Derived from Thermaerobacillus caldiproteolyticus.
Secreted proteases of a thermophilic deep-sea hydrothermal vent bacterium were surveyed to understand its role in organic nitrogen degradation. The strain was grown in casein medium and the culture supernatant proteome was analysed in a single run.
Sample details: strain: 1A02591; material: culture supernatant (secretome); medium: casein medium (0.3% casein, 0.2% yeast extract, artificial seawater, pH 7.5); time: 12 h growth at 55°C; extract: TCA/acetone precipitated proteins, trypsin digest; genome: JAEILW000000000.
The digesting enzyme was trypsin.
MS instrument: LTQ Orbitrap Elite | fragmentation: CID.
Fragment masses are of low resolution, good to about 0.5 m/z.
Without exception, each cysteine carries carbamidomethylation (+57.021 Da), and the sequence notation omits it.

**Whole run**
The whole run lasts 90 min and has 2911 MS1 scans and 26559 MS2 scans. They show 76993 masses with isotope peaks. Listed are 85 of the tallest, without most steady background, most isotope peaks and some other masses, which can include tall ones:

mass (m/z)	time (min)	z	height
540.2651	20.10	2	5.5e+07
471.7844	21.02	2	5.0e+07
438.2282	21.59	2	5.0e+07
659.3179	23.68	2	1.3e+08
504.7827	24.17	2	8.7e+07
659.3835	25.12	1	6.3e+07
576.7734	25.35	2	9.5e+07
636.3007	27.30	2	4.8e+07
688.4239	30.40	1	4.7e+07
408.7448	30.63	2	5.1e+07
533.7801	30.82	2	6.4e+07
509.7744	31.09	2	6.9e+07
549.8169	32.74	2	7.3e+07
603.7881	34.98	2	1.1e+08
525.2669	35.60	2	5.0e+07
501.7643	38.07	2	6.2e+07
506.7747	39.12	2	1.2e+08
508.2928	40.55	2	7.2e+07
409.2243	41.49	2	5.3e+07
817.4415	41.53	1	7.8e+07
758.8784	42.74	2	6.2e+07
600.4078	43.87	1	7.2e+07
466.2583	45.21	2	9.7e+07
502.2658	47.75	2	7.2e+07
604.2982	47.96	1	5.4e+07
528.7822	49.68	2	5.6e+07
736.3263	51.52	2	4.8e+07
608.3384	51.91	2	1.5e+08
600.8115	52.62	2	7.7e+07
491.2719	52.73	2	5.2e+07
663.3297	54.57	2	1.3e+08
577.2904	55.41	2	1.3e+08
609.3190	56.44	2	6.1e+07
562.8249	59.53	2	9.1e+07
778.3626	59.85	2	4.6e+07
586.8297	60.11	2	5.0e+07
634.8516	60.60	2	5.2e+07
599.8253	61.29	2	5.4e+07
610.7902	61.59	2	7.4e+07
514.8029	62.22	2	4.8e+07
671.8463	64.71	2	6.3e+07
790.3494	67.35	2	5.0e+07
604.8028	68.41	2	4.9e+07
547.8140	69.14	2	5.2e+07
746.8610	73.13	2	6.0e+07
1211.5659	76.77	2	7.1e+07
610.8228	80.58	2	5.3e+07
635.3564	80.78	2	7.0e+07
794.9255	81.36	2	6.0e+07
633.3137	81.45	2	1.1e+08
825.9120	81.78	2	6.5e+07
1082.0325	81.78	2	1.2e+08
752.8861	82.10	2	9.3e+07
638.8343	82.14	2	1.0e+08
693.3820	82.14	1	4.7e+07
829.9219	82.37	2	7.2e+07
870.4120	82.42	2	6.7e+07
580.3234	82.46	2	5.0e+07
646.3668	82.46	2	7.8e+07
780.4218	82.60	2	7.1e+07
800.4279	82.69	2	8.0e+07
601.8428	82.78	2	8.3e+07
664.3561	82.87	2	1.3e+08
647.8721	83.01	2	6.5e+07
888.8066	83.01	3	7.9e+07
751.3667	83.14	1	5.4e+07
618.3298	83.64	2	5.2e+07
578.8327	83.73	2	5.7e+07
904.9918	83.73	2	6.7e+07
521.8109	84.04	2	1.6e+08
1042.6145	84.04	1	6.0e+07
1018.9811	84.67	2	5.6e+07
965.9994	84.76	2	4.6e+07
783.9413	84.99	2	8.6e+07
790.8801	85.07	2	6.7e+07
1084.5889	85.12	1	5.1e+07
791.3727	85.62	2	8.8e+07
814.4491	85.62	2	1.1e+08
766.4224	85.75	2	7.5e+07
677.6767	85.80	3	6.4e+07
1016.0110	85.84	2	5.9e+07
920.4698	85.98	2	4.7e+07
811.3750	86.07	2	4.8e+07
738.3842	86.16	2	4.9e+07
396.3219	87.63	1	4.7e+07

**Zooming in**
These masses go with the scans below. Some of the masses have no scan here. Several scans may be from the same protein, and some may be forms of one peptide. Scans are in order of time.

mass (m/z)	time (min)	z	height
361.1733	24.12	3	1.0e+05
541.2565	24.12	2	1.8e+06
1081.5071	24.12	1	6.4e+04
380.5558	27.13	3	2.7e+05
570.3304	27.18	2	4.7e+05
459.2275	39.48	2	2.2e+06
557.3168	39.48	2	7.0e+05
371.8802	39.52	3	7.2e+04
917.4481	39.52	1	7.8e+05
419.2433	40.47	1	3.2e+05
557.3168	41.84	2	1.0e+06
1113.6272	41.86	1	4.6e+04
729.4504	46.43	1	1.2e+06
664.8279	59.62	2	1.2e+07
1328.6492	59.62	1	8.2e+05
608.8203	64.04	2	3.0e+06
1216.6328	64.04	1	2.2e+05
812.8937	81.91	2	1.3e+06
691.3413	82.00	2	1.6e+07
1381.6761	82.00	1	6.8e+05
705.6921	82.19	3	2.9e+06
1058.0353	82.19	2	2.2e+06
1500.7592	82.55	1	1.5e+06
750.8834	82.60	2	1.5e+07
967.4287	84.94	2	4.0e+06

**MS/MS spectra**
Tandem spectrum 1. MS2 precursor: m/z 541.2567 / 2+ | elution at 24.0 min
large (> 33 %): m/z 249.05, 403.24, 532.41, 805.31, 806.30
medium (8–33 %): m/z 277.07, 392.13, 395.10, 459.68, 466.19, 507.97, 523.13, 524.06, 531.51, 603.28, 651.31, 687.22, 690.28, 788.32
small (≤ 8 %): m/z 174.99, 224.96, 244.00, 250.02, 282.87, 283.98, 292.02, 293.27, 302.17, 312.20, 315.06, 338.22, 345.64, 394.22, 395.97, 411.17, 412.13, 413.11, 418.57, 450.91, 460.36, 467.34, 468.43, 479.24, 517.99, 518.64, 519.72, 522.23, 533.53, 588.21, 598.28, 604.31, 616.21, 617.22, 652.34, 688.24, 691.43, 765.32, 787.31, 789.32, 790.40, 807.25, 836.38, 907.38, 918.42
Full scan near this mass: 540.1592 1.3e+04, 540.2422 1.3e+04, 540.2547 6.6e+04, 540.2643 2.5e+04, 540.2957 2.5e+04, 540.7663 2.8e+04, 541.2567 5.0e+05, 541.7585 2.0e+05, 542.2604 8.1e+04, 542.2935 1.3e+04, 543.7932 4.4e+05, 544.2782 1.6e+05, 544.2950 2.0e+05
Interpretation: YIDSHAGYR (prob. 99%)
Fragment annotation:
ion	m/z
y1	174.99
a2	249.05
b2	277.07
y2	338.22
y6^2+	345.64
b3	392.13
y3	395.10
y3 iso1	395.97
y7^2+	403.24
y8^2+	459.68
y4	466.19
y4 iso1	467.34
b4	479.24
p-H2O^2+	532.41
a5	588.21
b5-H2O	598.28
y5	603.28
y5 iso1	604.31
b5	616.21
b5 iso1	617.22
b6	687.22
y6	690.28
y6 iso1	691.43
y7-H2O	787.31
y7-NH3	788.32
y7	805.31
y7 iso1	806.30
b8	907.38
y8	918.42

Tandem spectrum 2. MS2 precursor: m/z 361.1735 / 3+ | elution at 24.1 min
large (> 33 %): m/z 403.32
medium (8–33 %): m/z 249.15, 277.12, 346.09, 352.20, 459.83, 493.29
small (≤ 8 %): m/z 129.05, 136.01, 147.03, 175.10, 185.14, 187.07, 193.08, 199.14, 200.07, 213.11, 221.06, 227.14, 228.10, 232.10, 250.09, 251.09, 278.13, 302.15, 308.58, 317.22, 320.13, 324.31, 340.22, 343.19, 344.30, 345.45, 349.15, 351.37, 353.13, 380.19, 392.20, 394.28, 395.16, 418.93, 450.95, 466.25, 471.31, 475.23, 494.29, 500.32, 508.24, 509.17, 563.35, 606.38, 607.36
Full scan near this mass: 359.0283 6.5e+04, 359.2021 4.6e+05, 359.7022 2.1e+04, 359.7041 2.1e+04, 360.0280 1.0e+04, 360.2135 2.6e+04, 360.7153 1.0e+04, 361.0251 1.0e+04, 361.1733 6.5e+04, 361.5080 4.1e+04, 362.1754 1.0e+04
The same neutral mass as scan 1, in a different charge state and at about the same time. Shared peaks include that scan's b2, y4, y6^2+, y7^2+ and y8^2+.
Interpretation: YIDSHAGYR (prob. 99%)
Fragment annotation:
ion	m/z
a2	249.15
b2	277.12
y5^2+	302.15
b5^2+	308.58
y6^2+	346.09
y7^2+	403.32
y8^2+	459.83
y4	466.25

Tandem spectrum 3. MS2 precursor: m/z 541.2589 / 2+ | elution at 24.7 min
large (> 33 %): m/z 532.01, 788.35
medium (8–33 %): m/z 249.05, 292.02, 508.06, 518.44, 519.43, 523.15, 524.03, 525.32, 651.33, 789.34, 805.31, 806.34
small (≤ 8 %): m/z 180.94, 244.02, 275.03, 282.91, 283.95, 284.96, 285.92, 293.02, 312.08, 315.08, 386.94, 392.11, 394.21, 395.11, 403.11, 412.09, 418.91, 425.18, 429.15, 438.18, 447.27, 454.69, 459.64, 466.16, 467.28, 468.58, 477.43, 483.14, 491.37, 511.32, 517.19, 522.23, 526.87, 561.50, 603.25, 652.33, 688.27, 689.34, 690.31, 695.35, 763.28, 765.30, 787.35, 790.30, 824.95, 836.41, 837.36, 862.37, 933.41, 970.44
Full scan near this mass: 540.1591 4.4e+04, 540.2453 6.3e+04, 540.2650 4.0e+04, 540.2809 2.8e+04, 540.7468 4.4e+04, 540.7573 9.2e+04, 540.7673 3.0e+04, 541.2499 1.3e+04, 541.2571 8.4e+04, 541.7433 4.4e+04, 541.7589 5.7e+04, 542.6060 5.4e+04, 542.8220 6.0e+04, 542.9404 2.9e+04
Same precursor as scan 1. The peaks in common include that scan's b3, y3, y4, y5, y6 and y7.
Interpretation: YIDSHAGYR (prob. 99%)
Fragment annotation:
ion	m/z
a2	249.05
b3	392.11
y3	395.11
y4	466.16
y4 iso1	467.28
p-H2O^2+	532.01
y5	603.25
y6	690.31
y7-H2O	787.35
y7-NH3	788.35
y7	805.31
y7 iso1	806.34

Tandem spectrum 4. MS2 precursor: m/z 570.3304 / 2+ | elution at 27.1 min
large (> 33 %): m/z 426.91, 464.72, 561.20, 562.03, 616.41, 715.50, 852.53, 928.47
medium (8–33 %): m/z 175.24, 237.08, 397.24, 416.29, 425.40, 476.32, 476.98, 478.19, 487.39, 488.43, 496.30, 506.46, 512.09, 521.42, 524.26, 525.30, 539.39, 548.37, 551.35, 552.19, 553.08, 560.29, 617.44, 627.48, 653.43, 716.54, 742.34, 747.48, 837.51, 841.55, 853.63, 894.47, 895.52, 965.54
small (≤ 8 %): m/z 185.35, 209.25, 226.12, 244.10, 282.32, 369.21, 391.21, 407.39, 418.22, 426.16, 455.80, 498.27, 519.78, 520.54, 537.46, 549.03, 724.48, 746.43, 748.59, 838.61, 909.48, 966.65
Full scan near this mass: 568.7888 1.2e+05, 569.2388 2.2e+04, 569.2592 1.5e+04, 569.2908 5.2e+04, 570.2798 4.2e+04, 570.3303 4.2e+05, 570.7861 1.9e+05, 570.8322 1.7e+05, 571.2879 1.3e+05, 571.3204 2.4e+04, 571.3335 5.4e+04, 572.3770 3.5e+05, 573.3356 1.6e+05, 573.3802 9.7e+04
Interpretation: TSVHVEALKR (prob. 99%)
Fragment annotation:
ion	m/z
y1	175.24
a4	397.24
b4-H2O	407.39
y3	416.29
b4	425.40
y7^2+	426.91
y8^2+	476.32
y4	487.39
a5	496.30
y9^2+	519.78
b5	524.26
b5 iso1	525.30
p-H2O^2+	561.20
y5	616.41
y5 iso1	617.44
b6	653.43
y6	715.50
y6 iso1	716.54
b7	724.48
b8	837.51
b8 iso1	838.61
y7	852.53
y7 iso1	853.63
b9	965.54
b9 iso1	966.65

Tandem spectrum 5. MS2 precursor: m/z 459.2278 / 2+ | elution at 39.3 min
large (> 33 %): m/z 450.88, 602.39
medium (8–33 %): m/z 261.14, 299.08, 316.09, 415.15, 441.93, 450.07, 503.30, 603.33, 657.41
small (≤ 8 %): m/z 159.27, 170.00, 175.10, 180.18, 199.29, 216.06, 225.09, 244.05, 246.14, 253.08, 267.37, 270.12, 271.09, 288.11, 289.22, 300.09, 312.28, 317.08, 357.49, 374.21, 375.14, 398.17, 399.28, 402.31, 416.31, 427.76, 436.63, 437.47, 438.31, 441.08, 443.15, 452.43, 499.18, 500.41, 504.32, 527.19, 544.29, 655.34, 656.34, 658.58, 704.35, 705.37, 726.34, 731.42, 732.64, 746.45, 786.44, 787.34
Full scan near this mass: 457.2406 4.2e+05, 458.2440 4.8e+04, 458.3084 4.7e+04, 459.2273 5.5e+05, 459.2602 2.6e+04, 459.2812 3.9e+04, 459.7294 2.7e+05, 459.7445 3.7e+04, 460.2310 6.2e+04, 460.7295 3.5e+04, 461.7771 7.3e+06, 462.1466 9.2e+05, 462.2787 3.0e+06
Interpretation: WEVEQAR (prob. 99%)
Fragment annotation:
ion	m/z
y1	175.10
y2	246.14
a2	288.11
b2-NH3	299.08
b2	316.09
y3	374.21
y3 iso1	375.14
b3	415.15
b3 iso1	416.31
p-H2O^2+	450.07
y4	503.30
y4 iso1	504.32
y5	602.39
y5 iso1	603.33
b5-NH3	655.34
b6-NH3	726.34
y6	731.42

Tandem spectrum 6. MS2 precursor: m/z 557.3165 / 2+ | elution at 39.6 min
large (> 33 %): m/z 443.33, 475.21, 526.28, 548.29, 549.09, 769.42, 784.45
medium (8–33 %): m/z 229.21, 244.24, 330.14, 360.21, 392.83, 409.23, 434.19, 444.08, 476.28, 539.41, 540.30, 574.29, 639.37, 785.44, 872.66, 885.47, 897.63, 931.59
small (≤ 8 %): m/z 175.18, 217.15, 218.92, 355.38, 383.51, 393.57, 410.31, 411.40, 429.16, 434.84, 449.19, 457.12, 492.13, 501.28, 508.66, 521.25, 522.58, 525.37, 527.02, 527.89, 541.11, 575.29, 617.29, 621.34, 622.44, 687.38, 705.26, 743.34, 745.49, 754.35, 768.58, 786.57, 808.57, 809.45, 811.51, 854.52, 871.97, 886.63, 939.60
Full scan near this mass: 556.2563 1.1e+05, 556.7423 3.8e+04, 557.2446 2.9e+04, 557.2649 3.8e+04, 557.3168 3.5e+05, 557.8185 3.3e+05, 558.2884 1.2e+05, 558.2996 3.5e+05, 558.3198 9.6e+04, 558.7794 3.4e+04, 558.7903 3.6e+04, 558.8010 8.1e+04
Interpretation: IDTPIVN[+0.9840]GKR (prob. 99%)
Fragment annotation:
ion	m/z
y1	175.18
b2	229.21
b3	330.14
y3	360.21
y7^2+	392.83
b4-H2O	409.23
b4-H2O iso1	410.31
y8-H2O^2+	434.19
y8^2+	443.33
y4	475.21
y4 iso1	476.28
b5	540.30
b5 iso1	541.11
p-H2O^2+	548.29
y5	574.29
y5 iso1	575.29
b6-H2O	621.34
b6	639.37
y6	687.38
b7	754.35
y7	784.45
y7 iso1	785.44
b8	811.51
y8	885.47
y8 iso1	886.63
b9	939.60

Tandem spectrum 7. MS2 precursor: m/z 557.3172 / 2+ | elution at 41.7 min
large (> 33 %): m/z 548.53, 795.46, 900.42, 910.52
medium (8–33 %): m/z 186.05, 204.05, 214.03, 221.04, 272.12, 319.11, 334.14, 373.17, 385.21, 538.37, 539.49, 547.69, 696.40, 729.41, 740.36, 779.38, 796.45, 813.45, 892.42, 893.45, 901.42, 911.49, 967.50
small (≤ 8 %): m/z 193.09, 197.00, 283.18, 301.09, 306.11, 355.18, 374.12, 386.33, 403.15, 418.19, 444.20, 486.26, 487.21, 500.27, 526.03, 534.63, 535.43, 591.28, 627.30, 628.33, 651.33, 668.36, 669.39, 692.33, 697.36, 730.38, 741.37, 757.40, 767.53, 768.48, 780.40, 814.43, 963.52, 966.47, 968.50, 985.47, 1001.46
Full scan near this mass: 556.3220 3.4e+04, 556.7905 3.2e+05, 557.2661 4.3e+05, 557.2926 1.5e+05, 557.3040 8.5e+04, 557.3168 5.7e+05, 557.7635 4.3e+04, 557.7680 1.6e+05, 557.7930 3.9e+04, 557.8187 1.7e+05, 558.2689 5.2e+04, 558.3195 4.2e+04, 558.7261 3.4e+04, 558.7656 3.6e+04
Interpretation: RIDTPIVN[+0.9840]GK (prob. 99%)
Fragment annotation:
ion	m/z
y2-H2O	186.05
y2	204.05
y3-H2O	301.09
y3	319.11
b3	385.21
b3 iso1	386.33
y4	418.19
b4	486.26
p-H2O^2+	548.53
a6	668.36
b6	696.40
b6 iso1	697.36
y7	729.41
y7 iso1	730.38
b7	795.46
b7 iso1	796.45
b8-H2O	892.42
b8	910.52
b8 iso1	911.49
b9	967.50
b9 iso1	968.50

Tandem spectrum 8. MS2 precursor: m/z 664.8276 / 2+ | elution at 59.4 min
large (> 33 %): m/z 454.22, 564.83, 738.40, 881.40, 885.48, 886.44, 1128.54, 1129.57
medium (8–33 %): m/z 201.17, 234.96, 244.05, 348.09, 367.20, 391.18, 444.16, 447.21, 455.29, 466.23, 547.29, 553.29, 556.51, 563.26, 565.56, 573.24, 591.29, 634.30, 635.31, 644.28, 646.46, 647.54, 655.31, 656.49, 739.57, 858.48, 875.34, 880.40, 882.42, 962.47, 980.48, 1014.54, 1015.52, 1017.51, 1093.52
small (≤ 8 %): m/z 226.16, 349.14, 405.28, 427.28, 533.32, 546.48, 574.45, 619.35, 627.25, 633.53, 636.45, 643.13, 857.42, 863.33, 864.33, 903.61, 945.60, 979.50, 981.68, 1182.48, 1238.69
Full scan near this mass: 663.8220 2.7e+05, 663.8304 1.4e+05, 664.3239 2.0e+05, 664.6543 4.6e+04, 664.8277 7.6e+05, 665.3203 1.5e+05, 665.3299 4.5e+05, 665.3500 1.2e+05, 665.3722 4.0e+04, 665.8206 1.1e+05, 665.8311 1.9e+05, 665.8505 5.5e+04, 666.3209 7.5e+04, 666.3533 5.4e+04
Interpretation: TVNEFANVSGYK (prob. 99%)
Fragment annotation:
ion	m/z
b2	201.17
y3	367.20
b4-NH3	427.28
b4	444.16
y4	454.22
y4 iso1	455.29
y5	553.29
a5	563.26
y10^2+	564.83
b5-H2O	573.24
b5	591.29
a6	634.30
b6-H2O	644.28
y7	738.40
y7 iso1	739.57
b8-H2O	857.42
b8-NH3	858.48
b8	875.34
y8	885.48
y8 iso1	886.44
b9	962.47
y9	1014.54
y9 iso1	1015.52
y10	1128.54
y10 iso1	1129.57
b11	1182.48

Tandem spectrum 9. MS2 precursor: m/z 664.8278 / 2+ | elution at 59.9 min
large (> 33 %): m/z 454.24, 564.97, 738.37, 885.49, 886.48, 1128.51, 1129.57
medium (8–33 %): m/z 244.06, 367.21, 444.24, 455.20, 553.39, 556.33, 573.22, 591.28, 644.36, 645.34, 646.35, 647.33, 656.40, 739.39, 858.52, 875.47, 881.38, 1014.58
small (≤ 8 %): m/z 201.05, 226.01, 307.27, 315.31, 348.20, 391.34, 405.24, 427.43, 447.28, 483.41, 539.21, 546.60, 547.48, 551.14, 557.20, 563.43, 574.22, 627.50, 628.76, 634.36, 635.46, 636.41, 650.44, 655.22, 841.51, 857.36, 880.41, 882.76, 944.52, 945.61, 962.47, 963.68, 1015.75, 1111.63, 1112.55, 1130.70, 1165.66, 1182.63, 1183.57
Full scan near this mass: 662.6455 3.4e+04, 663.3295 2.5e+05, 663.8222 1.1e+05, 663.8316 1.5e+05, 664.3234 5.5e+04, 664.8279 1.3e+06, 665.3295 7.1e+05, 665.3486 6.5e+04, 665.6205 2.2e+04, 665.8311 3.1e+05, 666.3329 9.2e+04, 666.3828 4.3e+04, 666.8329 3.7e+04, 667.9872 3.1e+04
The same precursor as scan 8. The peaks in common include scan 8's y3, y4, y5, y7, y8, y9, y10 and y10^2+.
Interpretation: TVNEFANVSGYK (prob. 99%)
Fragment annotation:
ion	m/z
b2	201.05
b3	315.31
y3	367.21
b4	444.24
y4	454.24
y4 iso1	455.20
y5	553.39
a5	563.43
y10^2+	564.97
b5-H2O	573.22
b5	591.28
a6	634.36
b6-H2O	644.36
y7	738.37
y7 iso1	739.39
b8-H2O	857.36
b8-NH3	858.52
b8	875.47
y8	885.49
y8 iso1	886.48
b9-H2O	944.52
b9	962.47
y9	1014.58
y9 iso1	1015.75
y10-NH3	1111.63
y10-NH3 iso1	1112.55
y10	1128.51
y10 iso1	1129.57
b11-NH3	1165.66
b11	1182.63
b11 iso1	1183.57

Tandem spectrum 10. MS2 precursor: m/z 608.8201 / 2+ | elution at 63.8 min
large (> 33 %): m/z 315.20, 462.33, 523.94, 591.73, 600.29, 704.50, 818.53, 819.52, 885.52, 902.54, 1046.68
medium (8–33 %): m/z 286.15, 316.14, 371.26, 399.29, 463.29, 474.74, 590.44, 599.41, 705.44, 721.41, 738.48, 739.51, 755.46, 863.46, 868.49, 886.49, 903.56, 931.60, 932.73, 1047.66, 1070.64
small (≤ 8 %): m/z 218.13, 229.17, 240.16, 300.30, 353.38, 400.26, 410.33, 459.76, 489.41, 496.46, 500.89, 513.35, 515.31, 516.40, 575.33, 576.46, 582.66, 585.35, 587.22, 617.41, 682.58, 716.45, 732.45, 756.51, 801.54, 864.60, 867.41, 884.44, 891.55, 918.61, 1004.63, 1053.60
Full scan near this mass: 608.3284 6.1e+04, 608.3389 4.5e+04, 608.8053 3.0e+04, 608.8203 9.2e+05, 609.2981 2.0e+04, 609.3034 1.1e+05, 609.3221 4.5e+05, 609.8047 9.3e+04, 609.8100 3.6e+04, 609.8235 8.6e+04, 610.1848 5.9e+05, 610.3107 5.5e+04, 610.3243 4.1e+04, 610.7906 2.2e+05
Interpretation: GIDLNNQFPAK (prob. 99%)
Fragment annotation:
ion	m/z
y2	218.13
b3	286.15
y3	315.20
a4	371.26
b4	399.29
y4	462.33
y4 iso1	463.29
b5-NH3	496.46
b5	513.35
y9^2+	523.94
y5	590.44
a6	599.41
p-H2O^2+	600.29
y6	704.50
y6 iso1	705.44
b7-NH3	738.48
b7-NH3 iso1	739.51
b7	755.46
b7 iso1	756.51
y7-NH3	801.54
y7	818.53
y7 iso1	819.52
b8-H2O	884.44
b8-NH3	885.52
b8-NH3 iso1	886.49
b8	902.54
b8 iso1	903.56
y8	931.60
y8 iso1	932.73
y9	1046.68
y9 iso1	1047.66
b10-NH3	1053.60
b10	1070.64

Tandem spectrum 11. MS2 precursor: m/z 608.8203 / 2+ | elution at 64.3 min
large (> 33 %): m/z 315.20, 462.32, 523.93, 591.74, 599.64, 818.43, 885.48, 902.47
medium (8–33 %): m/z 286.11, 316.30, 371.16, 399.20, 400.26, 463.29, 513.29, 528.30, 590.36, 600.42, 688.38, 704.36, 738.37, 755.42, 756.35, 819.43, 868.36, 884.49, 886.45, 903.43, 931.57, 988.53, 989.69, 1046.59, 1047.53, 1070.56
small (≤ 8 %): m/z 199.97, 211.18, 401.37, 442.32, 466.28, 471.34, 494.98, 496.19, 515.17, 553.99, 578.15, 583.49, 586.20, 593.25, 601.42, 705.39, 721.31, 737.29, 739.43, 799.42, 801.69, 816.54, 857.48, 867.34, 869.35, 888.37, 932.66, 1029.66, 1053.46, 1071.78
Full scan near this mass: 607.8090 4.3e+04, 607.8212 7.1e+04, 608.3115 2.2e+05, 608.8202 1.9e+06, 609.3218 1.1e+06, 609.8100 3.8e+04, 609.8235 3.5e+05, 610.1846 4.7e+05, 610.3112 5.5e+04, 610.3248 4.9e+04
Same precursor as scan 10. The peaks in common include scan 10's y3, y4, y5, y6, y7, y8, y9 and y9^2+.
Interpretation: GIDLNNQFPAK (prob. 99%)
Fragment annotation:
ion	m/z
b3	286.11
y3	315.20
b4	399.20
y4	462.32
y4 iso1	463.29
y8^2+	466.28
b5-NH3	496.19
b5	513.29
y9^2+	523.93
y5	590.36
p-H2O^2+	599.64
y6	704.36
y6 iso1	705.39
b7-H2O	737.29
b7-NH3	738.37
b7-NH3 iso1	739.43
b7	755.42
y7	818.43
y7 iso1	819.43
b8-H2O	884.49
b8-NH3	885.48
b8-NH3 iso1	886.45
b8	902.47
b8 iso1	903.43
y8	931.57
y8 iso1	932.66
y9	1046.59
y9 iso1	1047.53
b10-NH3	1053.46
b10	1070.56

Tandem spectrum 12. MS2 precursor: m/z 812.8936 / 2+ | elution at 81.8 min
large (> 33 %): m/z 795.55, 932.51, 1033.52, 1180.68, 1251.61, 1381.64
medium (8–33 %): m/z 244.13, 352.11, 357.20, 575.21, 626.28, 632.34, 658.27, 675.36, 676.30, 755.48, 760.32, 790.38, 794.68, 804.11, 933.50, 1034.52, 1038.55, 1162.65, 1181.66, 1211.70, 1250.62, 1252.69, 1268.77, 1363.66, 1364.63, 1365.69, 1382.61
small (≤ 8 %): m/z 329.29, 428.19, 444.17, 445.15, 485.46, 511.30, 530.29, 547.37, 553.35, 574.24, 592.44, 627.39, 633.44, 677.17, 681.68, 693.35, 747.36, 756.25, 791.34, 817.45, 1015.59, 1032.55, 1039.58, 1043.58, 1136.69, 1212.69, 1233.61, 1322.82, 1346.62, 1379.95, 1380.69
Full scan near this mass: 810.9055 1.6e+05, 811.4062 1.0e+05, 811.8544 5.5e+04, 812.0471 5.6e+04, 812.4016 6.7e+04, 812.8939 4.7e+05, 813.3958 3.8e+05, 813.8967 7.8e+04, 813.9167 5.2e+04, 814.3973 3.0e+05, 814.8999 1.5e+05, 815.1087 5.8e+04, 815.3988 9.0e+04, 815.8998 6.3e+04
Interpretation: MNGAAFTN[+0.9840]GQFQIPK (prob. 99%)
Fragment annotation:
ion	m/z
y2	244.13
y3	357.20
b5-NH3	428.19
b5	445.15
y4	485.46
b6-H2O	574.24
b6-NH3	575.21
y11^2+	626.28
y5	632.34
y5 iso1	633.44
b7-H2O	675.36
b7	693.35
y14^2+	747.36
y6	760.32
b8-H2O	790.38
p-H2O^2+	804.11
y7	817.45
y8	932.51
y8 iso1	933.50
y9-H2O	1015.59
y9	1033.52
y9 iso1	1034.52
y10-H2O	1162.65
y10	1180.68
y10 iso1	1181.66
y11-H2O	1233.61
y11	1251.61
y11 iso1	1252.69
b13-H2O	1363.66
b13-NH3	1364.63
b13-NH3 iso1	1365.69
b13	1381.64
b13 iso1	1382.61

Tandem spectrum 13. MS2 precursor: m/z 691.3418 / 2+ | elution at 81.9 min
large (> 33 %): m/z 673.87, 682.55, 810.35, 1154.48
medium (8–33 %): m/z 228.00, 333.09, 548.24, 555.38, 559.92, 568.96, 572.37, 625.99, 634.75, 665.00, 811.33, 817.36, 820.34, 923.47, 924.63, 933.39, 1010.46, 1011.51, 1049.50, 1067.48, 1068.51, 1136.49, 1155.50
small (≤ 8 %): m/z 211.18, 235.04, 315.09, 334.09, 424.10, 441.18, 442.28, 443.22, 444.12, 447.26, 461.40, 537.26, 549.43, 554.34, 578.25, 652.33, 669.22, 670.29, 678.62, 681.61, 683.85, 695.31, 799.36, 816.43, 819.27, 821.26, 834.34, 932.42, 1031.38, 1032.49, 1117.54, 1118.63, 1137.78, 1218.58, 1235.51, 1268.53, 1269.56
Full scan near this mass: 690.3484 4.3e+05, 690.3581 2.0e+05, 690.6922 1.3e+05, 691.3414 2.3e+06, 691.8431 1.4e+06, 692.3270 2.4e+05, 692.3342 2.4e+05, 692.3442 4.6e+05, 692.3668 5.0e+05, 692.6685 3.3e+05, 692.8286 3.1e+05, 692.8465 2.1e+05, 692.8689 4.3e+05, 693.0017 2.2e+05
Interpretation: INSGSLDFSQWK (prob. 99%)
Fragment annotation:
ion	m/z
b2-NH3	211.18
b2	228.00
b3	315.09
y2	333.09
b5-H2O	441.18
y3-NH3	444.12
y4	548.24
y4 iso1	549.43
b6-H2O	554.34
y10-H2O^2+	568.96
b6	572.37
y11-H2O^2+	625.99
y11^2+	634.75
b7-H2O	669.22
b7-NH3	670.29
p-H2O^2+	682.55
y5	695.31
y6	810.35
y6 iso1	811.33
b8-H2O	816.43
b8-NH3	817.36
b8	834.34
y7	923.47
y7 iso1	924.63
y8	1010.46
y8 iso1	1011.51
b10-H2O	1031.38
b10-NH3	1032.49
b10	1049.50
y9	1067.48
y9 iso1	1068.51
y10-H2O	1136.49
y10	1154.48
y10 iso1	1155.50
b11-NH3	1218.58
b11	1235.51
y11	1268.53
y11 iso1	1269.56

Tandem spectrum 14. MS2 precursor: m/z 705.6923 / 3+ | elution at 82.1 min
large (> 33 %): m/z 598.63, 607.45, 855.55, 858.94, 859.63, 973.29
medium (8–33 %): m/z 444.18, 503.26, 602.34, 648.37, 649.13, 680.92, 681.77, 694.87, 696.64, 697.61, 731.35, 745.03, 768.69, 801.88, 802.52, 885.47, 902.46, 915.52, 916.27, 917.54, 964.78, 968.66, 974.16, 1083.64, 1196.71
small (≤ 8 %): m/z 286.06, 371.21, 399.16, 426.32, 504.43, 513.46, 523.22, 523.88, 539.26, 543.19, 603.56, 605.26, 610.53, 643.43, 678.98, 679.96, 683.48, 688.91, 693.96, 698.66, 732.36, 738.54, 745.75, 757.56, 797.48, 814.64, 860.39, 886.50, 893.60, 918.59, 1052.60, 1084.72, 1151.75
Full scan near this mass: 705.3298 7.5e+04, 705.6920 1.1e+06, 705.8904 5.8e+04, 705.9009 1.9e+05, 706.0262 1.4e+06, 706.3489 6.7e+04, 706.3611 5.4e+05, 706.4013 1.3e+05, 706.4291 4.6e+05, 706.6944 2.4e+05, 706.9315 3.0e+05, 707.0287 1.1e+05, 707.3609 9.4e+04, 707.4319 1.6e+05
Compared with scan 11, this peptide measures about 898.43 Da heavier. Shared peaks include scan 11's b3, b4, b5 and b8. Shifted by that mass, divided by the ion's charge: that scan's y8^2+ to 915.52 (y15^2+ here), y9^2+ to 973.29 (y16^2+ here).
Interpretation: GIDLNNQFPAKWEVEQAR (prob. 99%)
Fragment annotation:
ion	m/z
b3	286.06
b4	399.16
y4	503.26
y4 iso1	504.43
b5	513.46
y5	602.34
y10^2+	607.45
y16^3+	649.13
y11^2+	680.92
y6	731.35
y12^2+	745.03
b13^2+	757.56
y13^2+	801.88
y14^2+	858.94
b8-NH3	885.47
b8-NH3 iso1	886.50
b8	902.46
y15^2+	915.52
y7	917.54
y7 iso1	918.59
y16^2+	973.29
b10-H2O	1052.60
y10-NH3	1196.71

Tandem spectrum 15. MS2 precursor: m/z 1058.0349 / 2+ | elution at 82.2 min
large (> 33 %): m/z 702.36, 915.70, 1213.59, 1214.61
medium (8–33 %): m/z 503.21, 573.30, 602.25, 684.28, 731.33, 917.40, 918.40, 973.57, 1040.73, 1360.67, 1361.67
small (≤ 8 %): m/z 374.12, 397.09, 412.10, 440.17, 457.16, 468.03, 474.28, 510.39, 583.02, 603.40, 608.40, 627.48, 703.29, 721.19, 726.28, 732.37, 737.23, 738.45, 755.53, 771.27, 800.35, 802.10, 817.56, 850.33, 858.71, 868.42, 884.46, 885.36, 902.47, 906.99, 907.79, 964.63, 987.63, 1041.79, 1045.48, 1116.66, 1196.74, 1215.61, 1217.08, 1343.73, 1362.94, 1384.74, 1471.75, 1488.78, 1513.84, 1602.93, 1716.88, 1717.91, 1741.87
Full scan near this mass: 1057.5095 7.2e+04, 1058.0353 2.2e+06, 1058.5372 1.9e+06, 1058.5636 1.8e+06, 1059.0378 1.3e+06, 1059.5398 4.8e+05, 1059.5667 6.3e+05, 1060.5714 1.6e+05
The same neutral mass as scan 14, at another charge and at about the same time. Shared peaks include that scan's b8, y4, y5, y6, y7 and y15^2+.
Interpretation: GIDLNNQFPAKWEVEQAR (prob. 99%)
Fragment annotation:
ion	m/z
y3	374.12
y4	503.21
y5	602.25
y5 iso1	603.40
b12-NH3^2+ or b12-H2O^2+	684.28
y6	731.33
y6 iso1	732.37
b7-H2O	737.23
b7-NH3	738.45
b8-H2O	884.46
b8-NH3	885.36
b8	902.47
y15^2+	915.70
y7	917.40
y7 iso1	918.40
y8	1045.48
y9	1116.66
y10	1213.59
y10 iso1	1214.61
y11-NH3	1343.73
y11	1360.67
y11 iso1	1361.67
b12	1384.74
y12-NH3	1471.75
y12	1488.78
b13	1513.84
y14	1716.88
y14 iso1	1717.91
b15	1741.87

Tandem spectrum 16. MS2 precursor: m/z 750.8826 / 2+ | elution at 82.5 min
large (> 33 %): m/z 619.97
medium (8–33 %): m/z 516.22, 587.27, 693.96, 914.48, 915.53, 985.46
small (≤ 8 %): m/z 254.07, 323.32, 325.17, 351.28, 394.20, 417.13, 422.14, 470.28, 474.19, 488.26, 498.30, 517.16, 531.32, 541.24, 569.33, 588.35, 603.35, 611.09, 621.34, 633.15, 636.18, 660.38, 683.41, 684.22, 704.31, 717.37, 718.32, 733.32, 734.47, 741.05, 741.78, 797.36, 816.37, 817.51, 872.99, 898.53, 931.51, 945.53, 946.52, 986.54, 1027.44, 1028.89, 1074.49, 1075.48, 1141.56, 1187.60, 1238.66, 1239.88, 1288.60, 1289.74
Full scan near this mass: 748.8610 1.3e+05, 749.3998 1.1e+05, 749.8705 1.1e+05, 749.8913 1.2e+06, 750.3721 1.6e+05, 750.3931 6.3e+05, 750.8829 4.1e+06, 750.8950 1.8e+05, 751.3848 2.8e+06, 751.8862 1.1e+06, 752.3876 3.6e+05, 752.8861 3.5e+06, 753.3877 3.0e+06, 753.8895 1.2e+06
Interpretation: DFPGVAPLTEPETK (prob. 99%)
Fragment annotation:
ion	m/z
y4	474.19
b5	516.22
b5 iso1	517.16
b6-H2O	569.33
b6	587.27
b6 iso1	588.35
y12^2+	619.97
b7	684.22
y6	704.31
y8	914.48
y8 iso1	915.53
y9	985.46
y9 iso1	986.54
b10	1027.44
y11	1141.56
y12	1238.66

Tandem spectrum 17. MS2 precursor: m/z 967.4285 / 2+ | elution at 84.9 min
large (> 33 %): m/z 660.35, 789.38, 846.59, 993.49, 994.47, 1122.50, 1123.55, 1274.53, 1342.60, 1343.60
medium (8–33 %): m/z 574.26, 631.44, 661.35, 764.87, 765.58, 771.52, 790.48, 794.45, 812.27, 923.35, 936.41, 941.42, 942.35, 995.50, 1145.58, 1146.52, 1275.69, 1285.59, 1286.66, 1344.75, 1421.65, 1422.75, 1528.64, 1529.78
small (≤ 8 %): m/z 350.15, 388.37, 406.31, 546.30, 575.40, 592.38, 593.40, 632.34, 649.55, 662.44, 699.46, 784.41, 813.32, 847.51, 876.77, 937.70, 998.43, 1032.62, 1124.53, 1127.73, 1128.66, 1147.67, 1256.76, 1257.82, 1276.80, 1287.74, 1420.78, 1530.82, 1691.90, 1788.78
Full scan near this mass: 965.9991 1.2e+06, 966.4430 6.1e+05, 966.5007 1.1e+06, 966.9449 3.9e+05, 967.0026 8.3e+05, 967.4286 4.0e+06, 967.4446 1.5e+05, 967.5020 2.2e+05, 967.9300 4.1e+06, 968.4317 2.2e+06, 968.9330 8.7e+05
Interpretation: EIYWGYEGFEPSEAEK (prob. 99%)
Fragment annotation:
ion	m/z
b3	406.31
y5-NH3	546.30
b4-H2O	574.26
b4-H2O iso1	575.40
b4	592.38
b5-H2O	631.44
b5-H2O iso1	632.34
y6	660.35
y6 iso1	661.35
y13^2+	764.87
a6	784.41
y7	789.38
y7 iso1	790.48
b6-H2O	794.45
b6	812.27
b6 iso1	813.32
y14^2+	846.59
b7-H2O	923.35
y8	936.41
b7	941.42
b7 iso1	942.35
y9	993.49
y9 iso1	994.47
b8	998.43
y10	1122.50
y10 iso1	1123.55
b9	1145.58
b9 iso1	1146.52
b10	1274.53
b10 iso1	1275.69
y11	1285.59
y11 iso1	1286.66
y12	1342.60
y12 iso1	1343.60
y13	1528.64
y13 iso1	1529.78

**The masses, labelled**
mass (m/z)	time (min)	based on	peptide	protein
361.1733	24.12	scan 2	YIDSHAGYR	G-D-glutamyl-meso-diaminopimelate peptidase (A0A7V9Z3T7)
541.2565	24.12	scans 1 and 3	YIDSHAGYR	G-D-glutamyl-meso-diaminopimelate peptidase (A0A7V9Z3T7)
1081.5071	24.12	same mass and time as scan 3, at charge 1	YIDSHAGYR	G-D-glutamyl-meso-diaminopimelate peptidase (A0A7V9Z3T7)
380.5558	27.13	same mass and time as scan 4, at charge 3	TSVHVEALKR	G-D-glutamyl-meso-diaminopimelate peptidase (A0A7V9Z3T7)
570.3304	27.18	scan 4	TSVHVEALKR	G-D-glutamyl-meso-diaminopimelate peptidase (A0A7V9Z3T7)
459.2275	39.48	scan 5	WEVEQAR	G-D-glutamyl-meso-diaminopimelate peptidase (A0A7V9Z3T7)
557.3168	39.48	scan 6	IDTPIVN[+0.9840]GKR	G-D-glutamyl-meso-diaminopimelate peptidase (A0A7V9Z3T7)
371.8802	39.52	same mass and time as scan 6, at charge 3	IDTPIVN[+0.9840]GKR	G-D-glutamyl-meso-diaminopimelate peptidase (A0A7V9Z3T7)
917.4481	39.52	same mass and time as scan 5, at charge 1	WEVEQAR	G-D-glutamyl-meso-diaminopimelate peptidase (A0A7V9Z3T7)
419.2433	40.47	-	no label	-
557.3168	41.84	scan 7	RIDTPIVN[+0.9840]GK	G-D-glutamyl-meso-diaminopimelate peptidase (A0A7V9Z3T7)
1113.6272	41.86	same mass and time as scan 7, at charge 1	RIDTPIVN[+0.9840]GK	G-D-glutamyl-meso-diaminopimelate peptidase (A0A7V9Z3T7)
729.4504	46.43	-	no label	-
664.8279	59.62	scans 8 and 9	TVNEFANVSGYK	G-D-glutamyl-meso-diaminopimelate peptidase (A0A7V9Z3T7)
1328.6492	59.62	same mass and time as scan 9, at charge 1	TVNEFANVSGYK	G-D-glutamyl-meso-diaminopimelate peptidase (A0A7V9Z3T7)
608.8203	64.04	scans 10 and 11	GIDLNNQFPAK	G-D-glutamyl-meso-diaminopimelate peptidase (A0A7V9Z3T7)
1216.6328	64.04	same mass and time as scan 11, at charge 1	GIDLNNQFPAK	G-D-glutamyl-meso-diaminopimelate peptidase (A0A7V9Z3T7)
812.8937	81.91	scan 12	MNGAAFTN[+0.9840]GQFQIPK	G-D-glutamyl-meso-diaminopimelate peptidase (A0A7V9Z3T7)
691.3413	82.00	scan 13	INSGSLDFSQWK	G-D-glutamyl-meso-diaminopimelate peptidase (A0A7V9Z3T7)
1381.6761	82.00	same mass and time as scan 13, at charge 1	INSGSLDFSQWK	G-D-glutamyl-meso-diaminopimelate peptidase (A0A7V9Z3T7)
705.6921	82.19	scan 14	GIDLNNQFPAKWEVEQAR	G-D-glutamyl-meso-diaminopimelate peptidase (A0A7V9Z3T7)
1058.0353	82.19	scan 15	GIDLNNQFPAKWEVEQAR	G-D-glutamyl-meso-diaminopimelate peptidase (A0A7V9Z3T7)
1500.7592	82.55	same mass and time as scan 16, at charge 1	DFPGVAPLTEPETK	G-D-glutamyl-meso-diaminopimelate peptidase (A0A7V9Z3T7)
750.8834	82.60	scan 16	DFPGVAPLTEPETK	G-D-glutamyl-meso-diaminopimelate peptidase (A0A7V9Z3T7)
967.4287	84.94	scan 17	EIYWGYEGFEPSEAEK	G-D-glutamyl-meso-diaminopimelate peptidase (A0A7V9Z3T7)

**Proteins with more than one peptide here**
- Scans 1, 2, 3, 4, 5, 6, 7, 8, 9, 10, 11, 12, 13, 14, 15, 16 and 17: 12 peptides of G-D-glutamyl-meso-diaminopimelate peptidase (HNR31_000222, A0A7V9Z3T7, Thermaerobacillus caldiproteolyticus). These scans cover residues 61-96, 222-233, 238-255, 265-278, 301-328 and 332-340 of its 386 residues.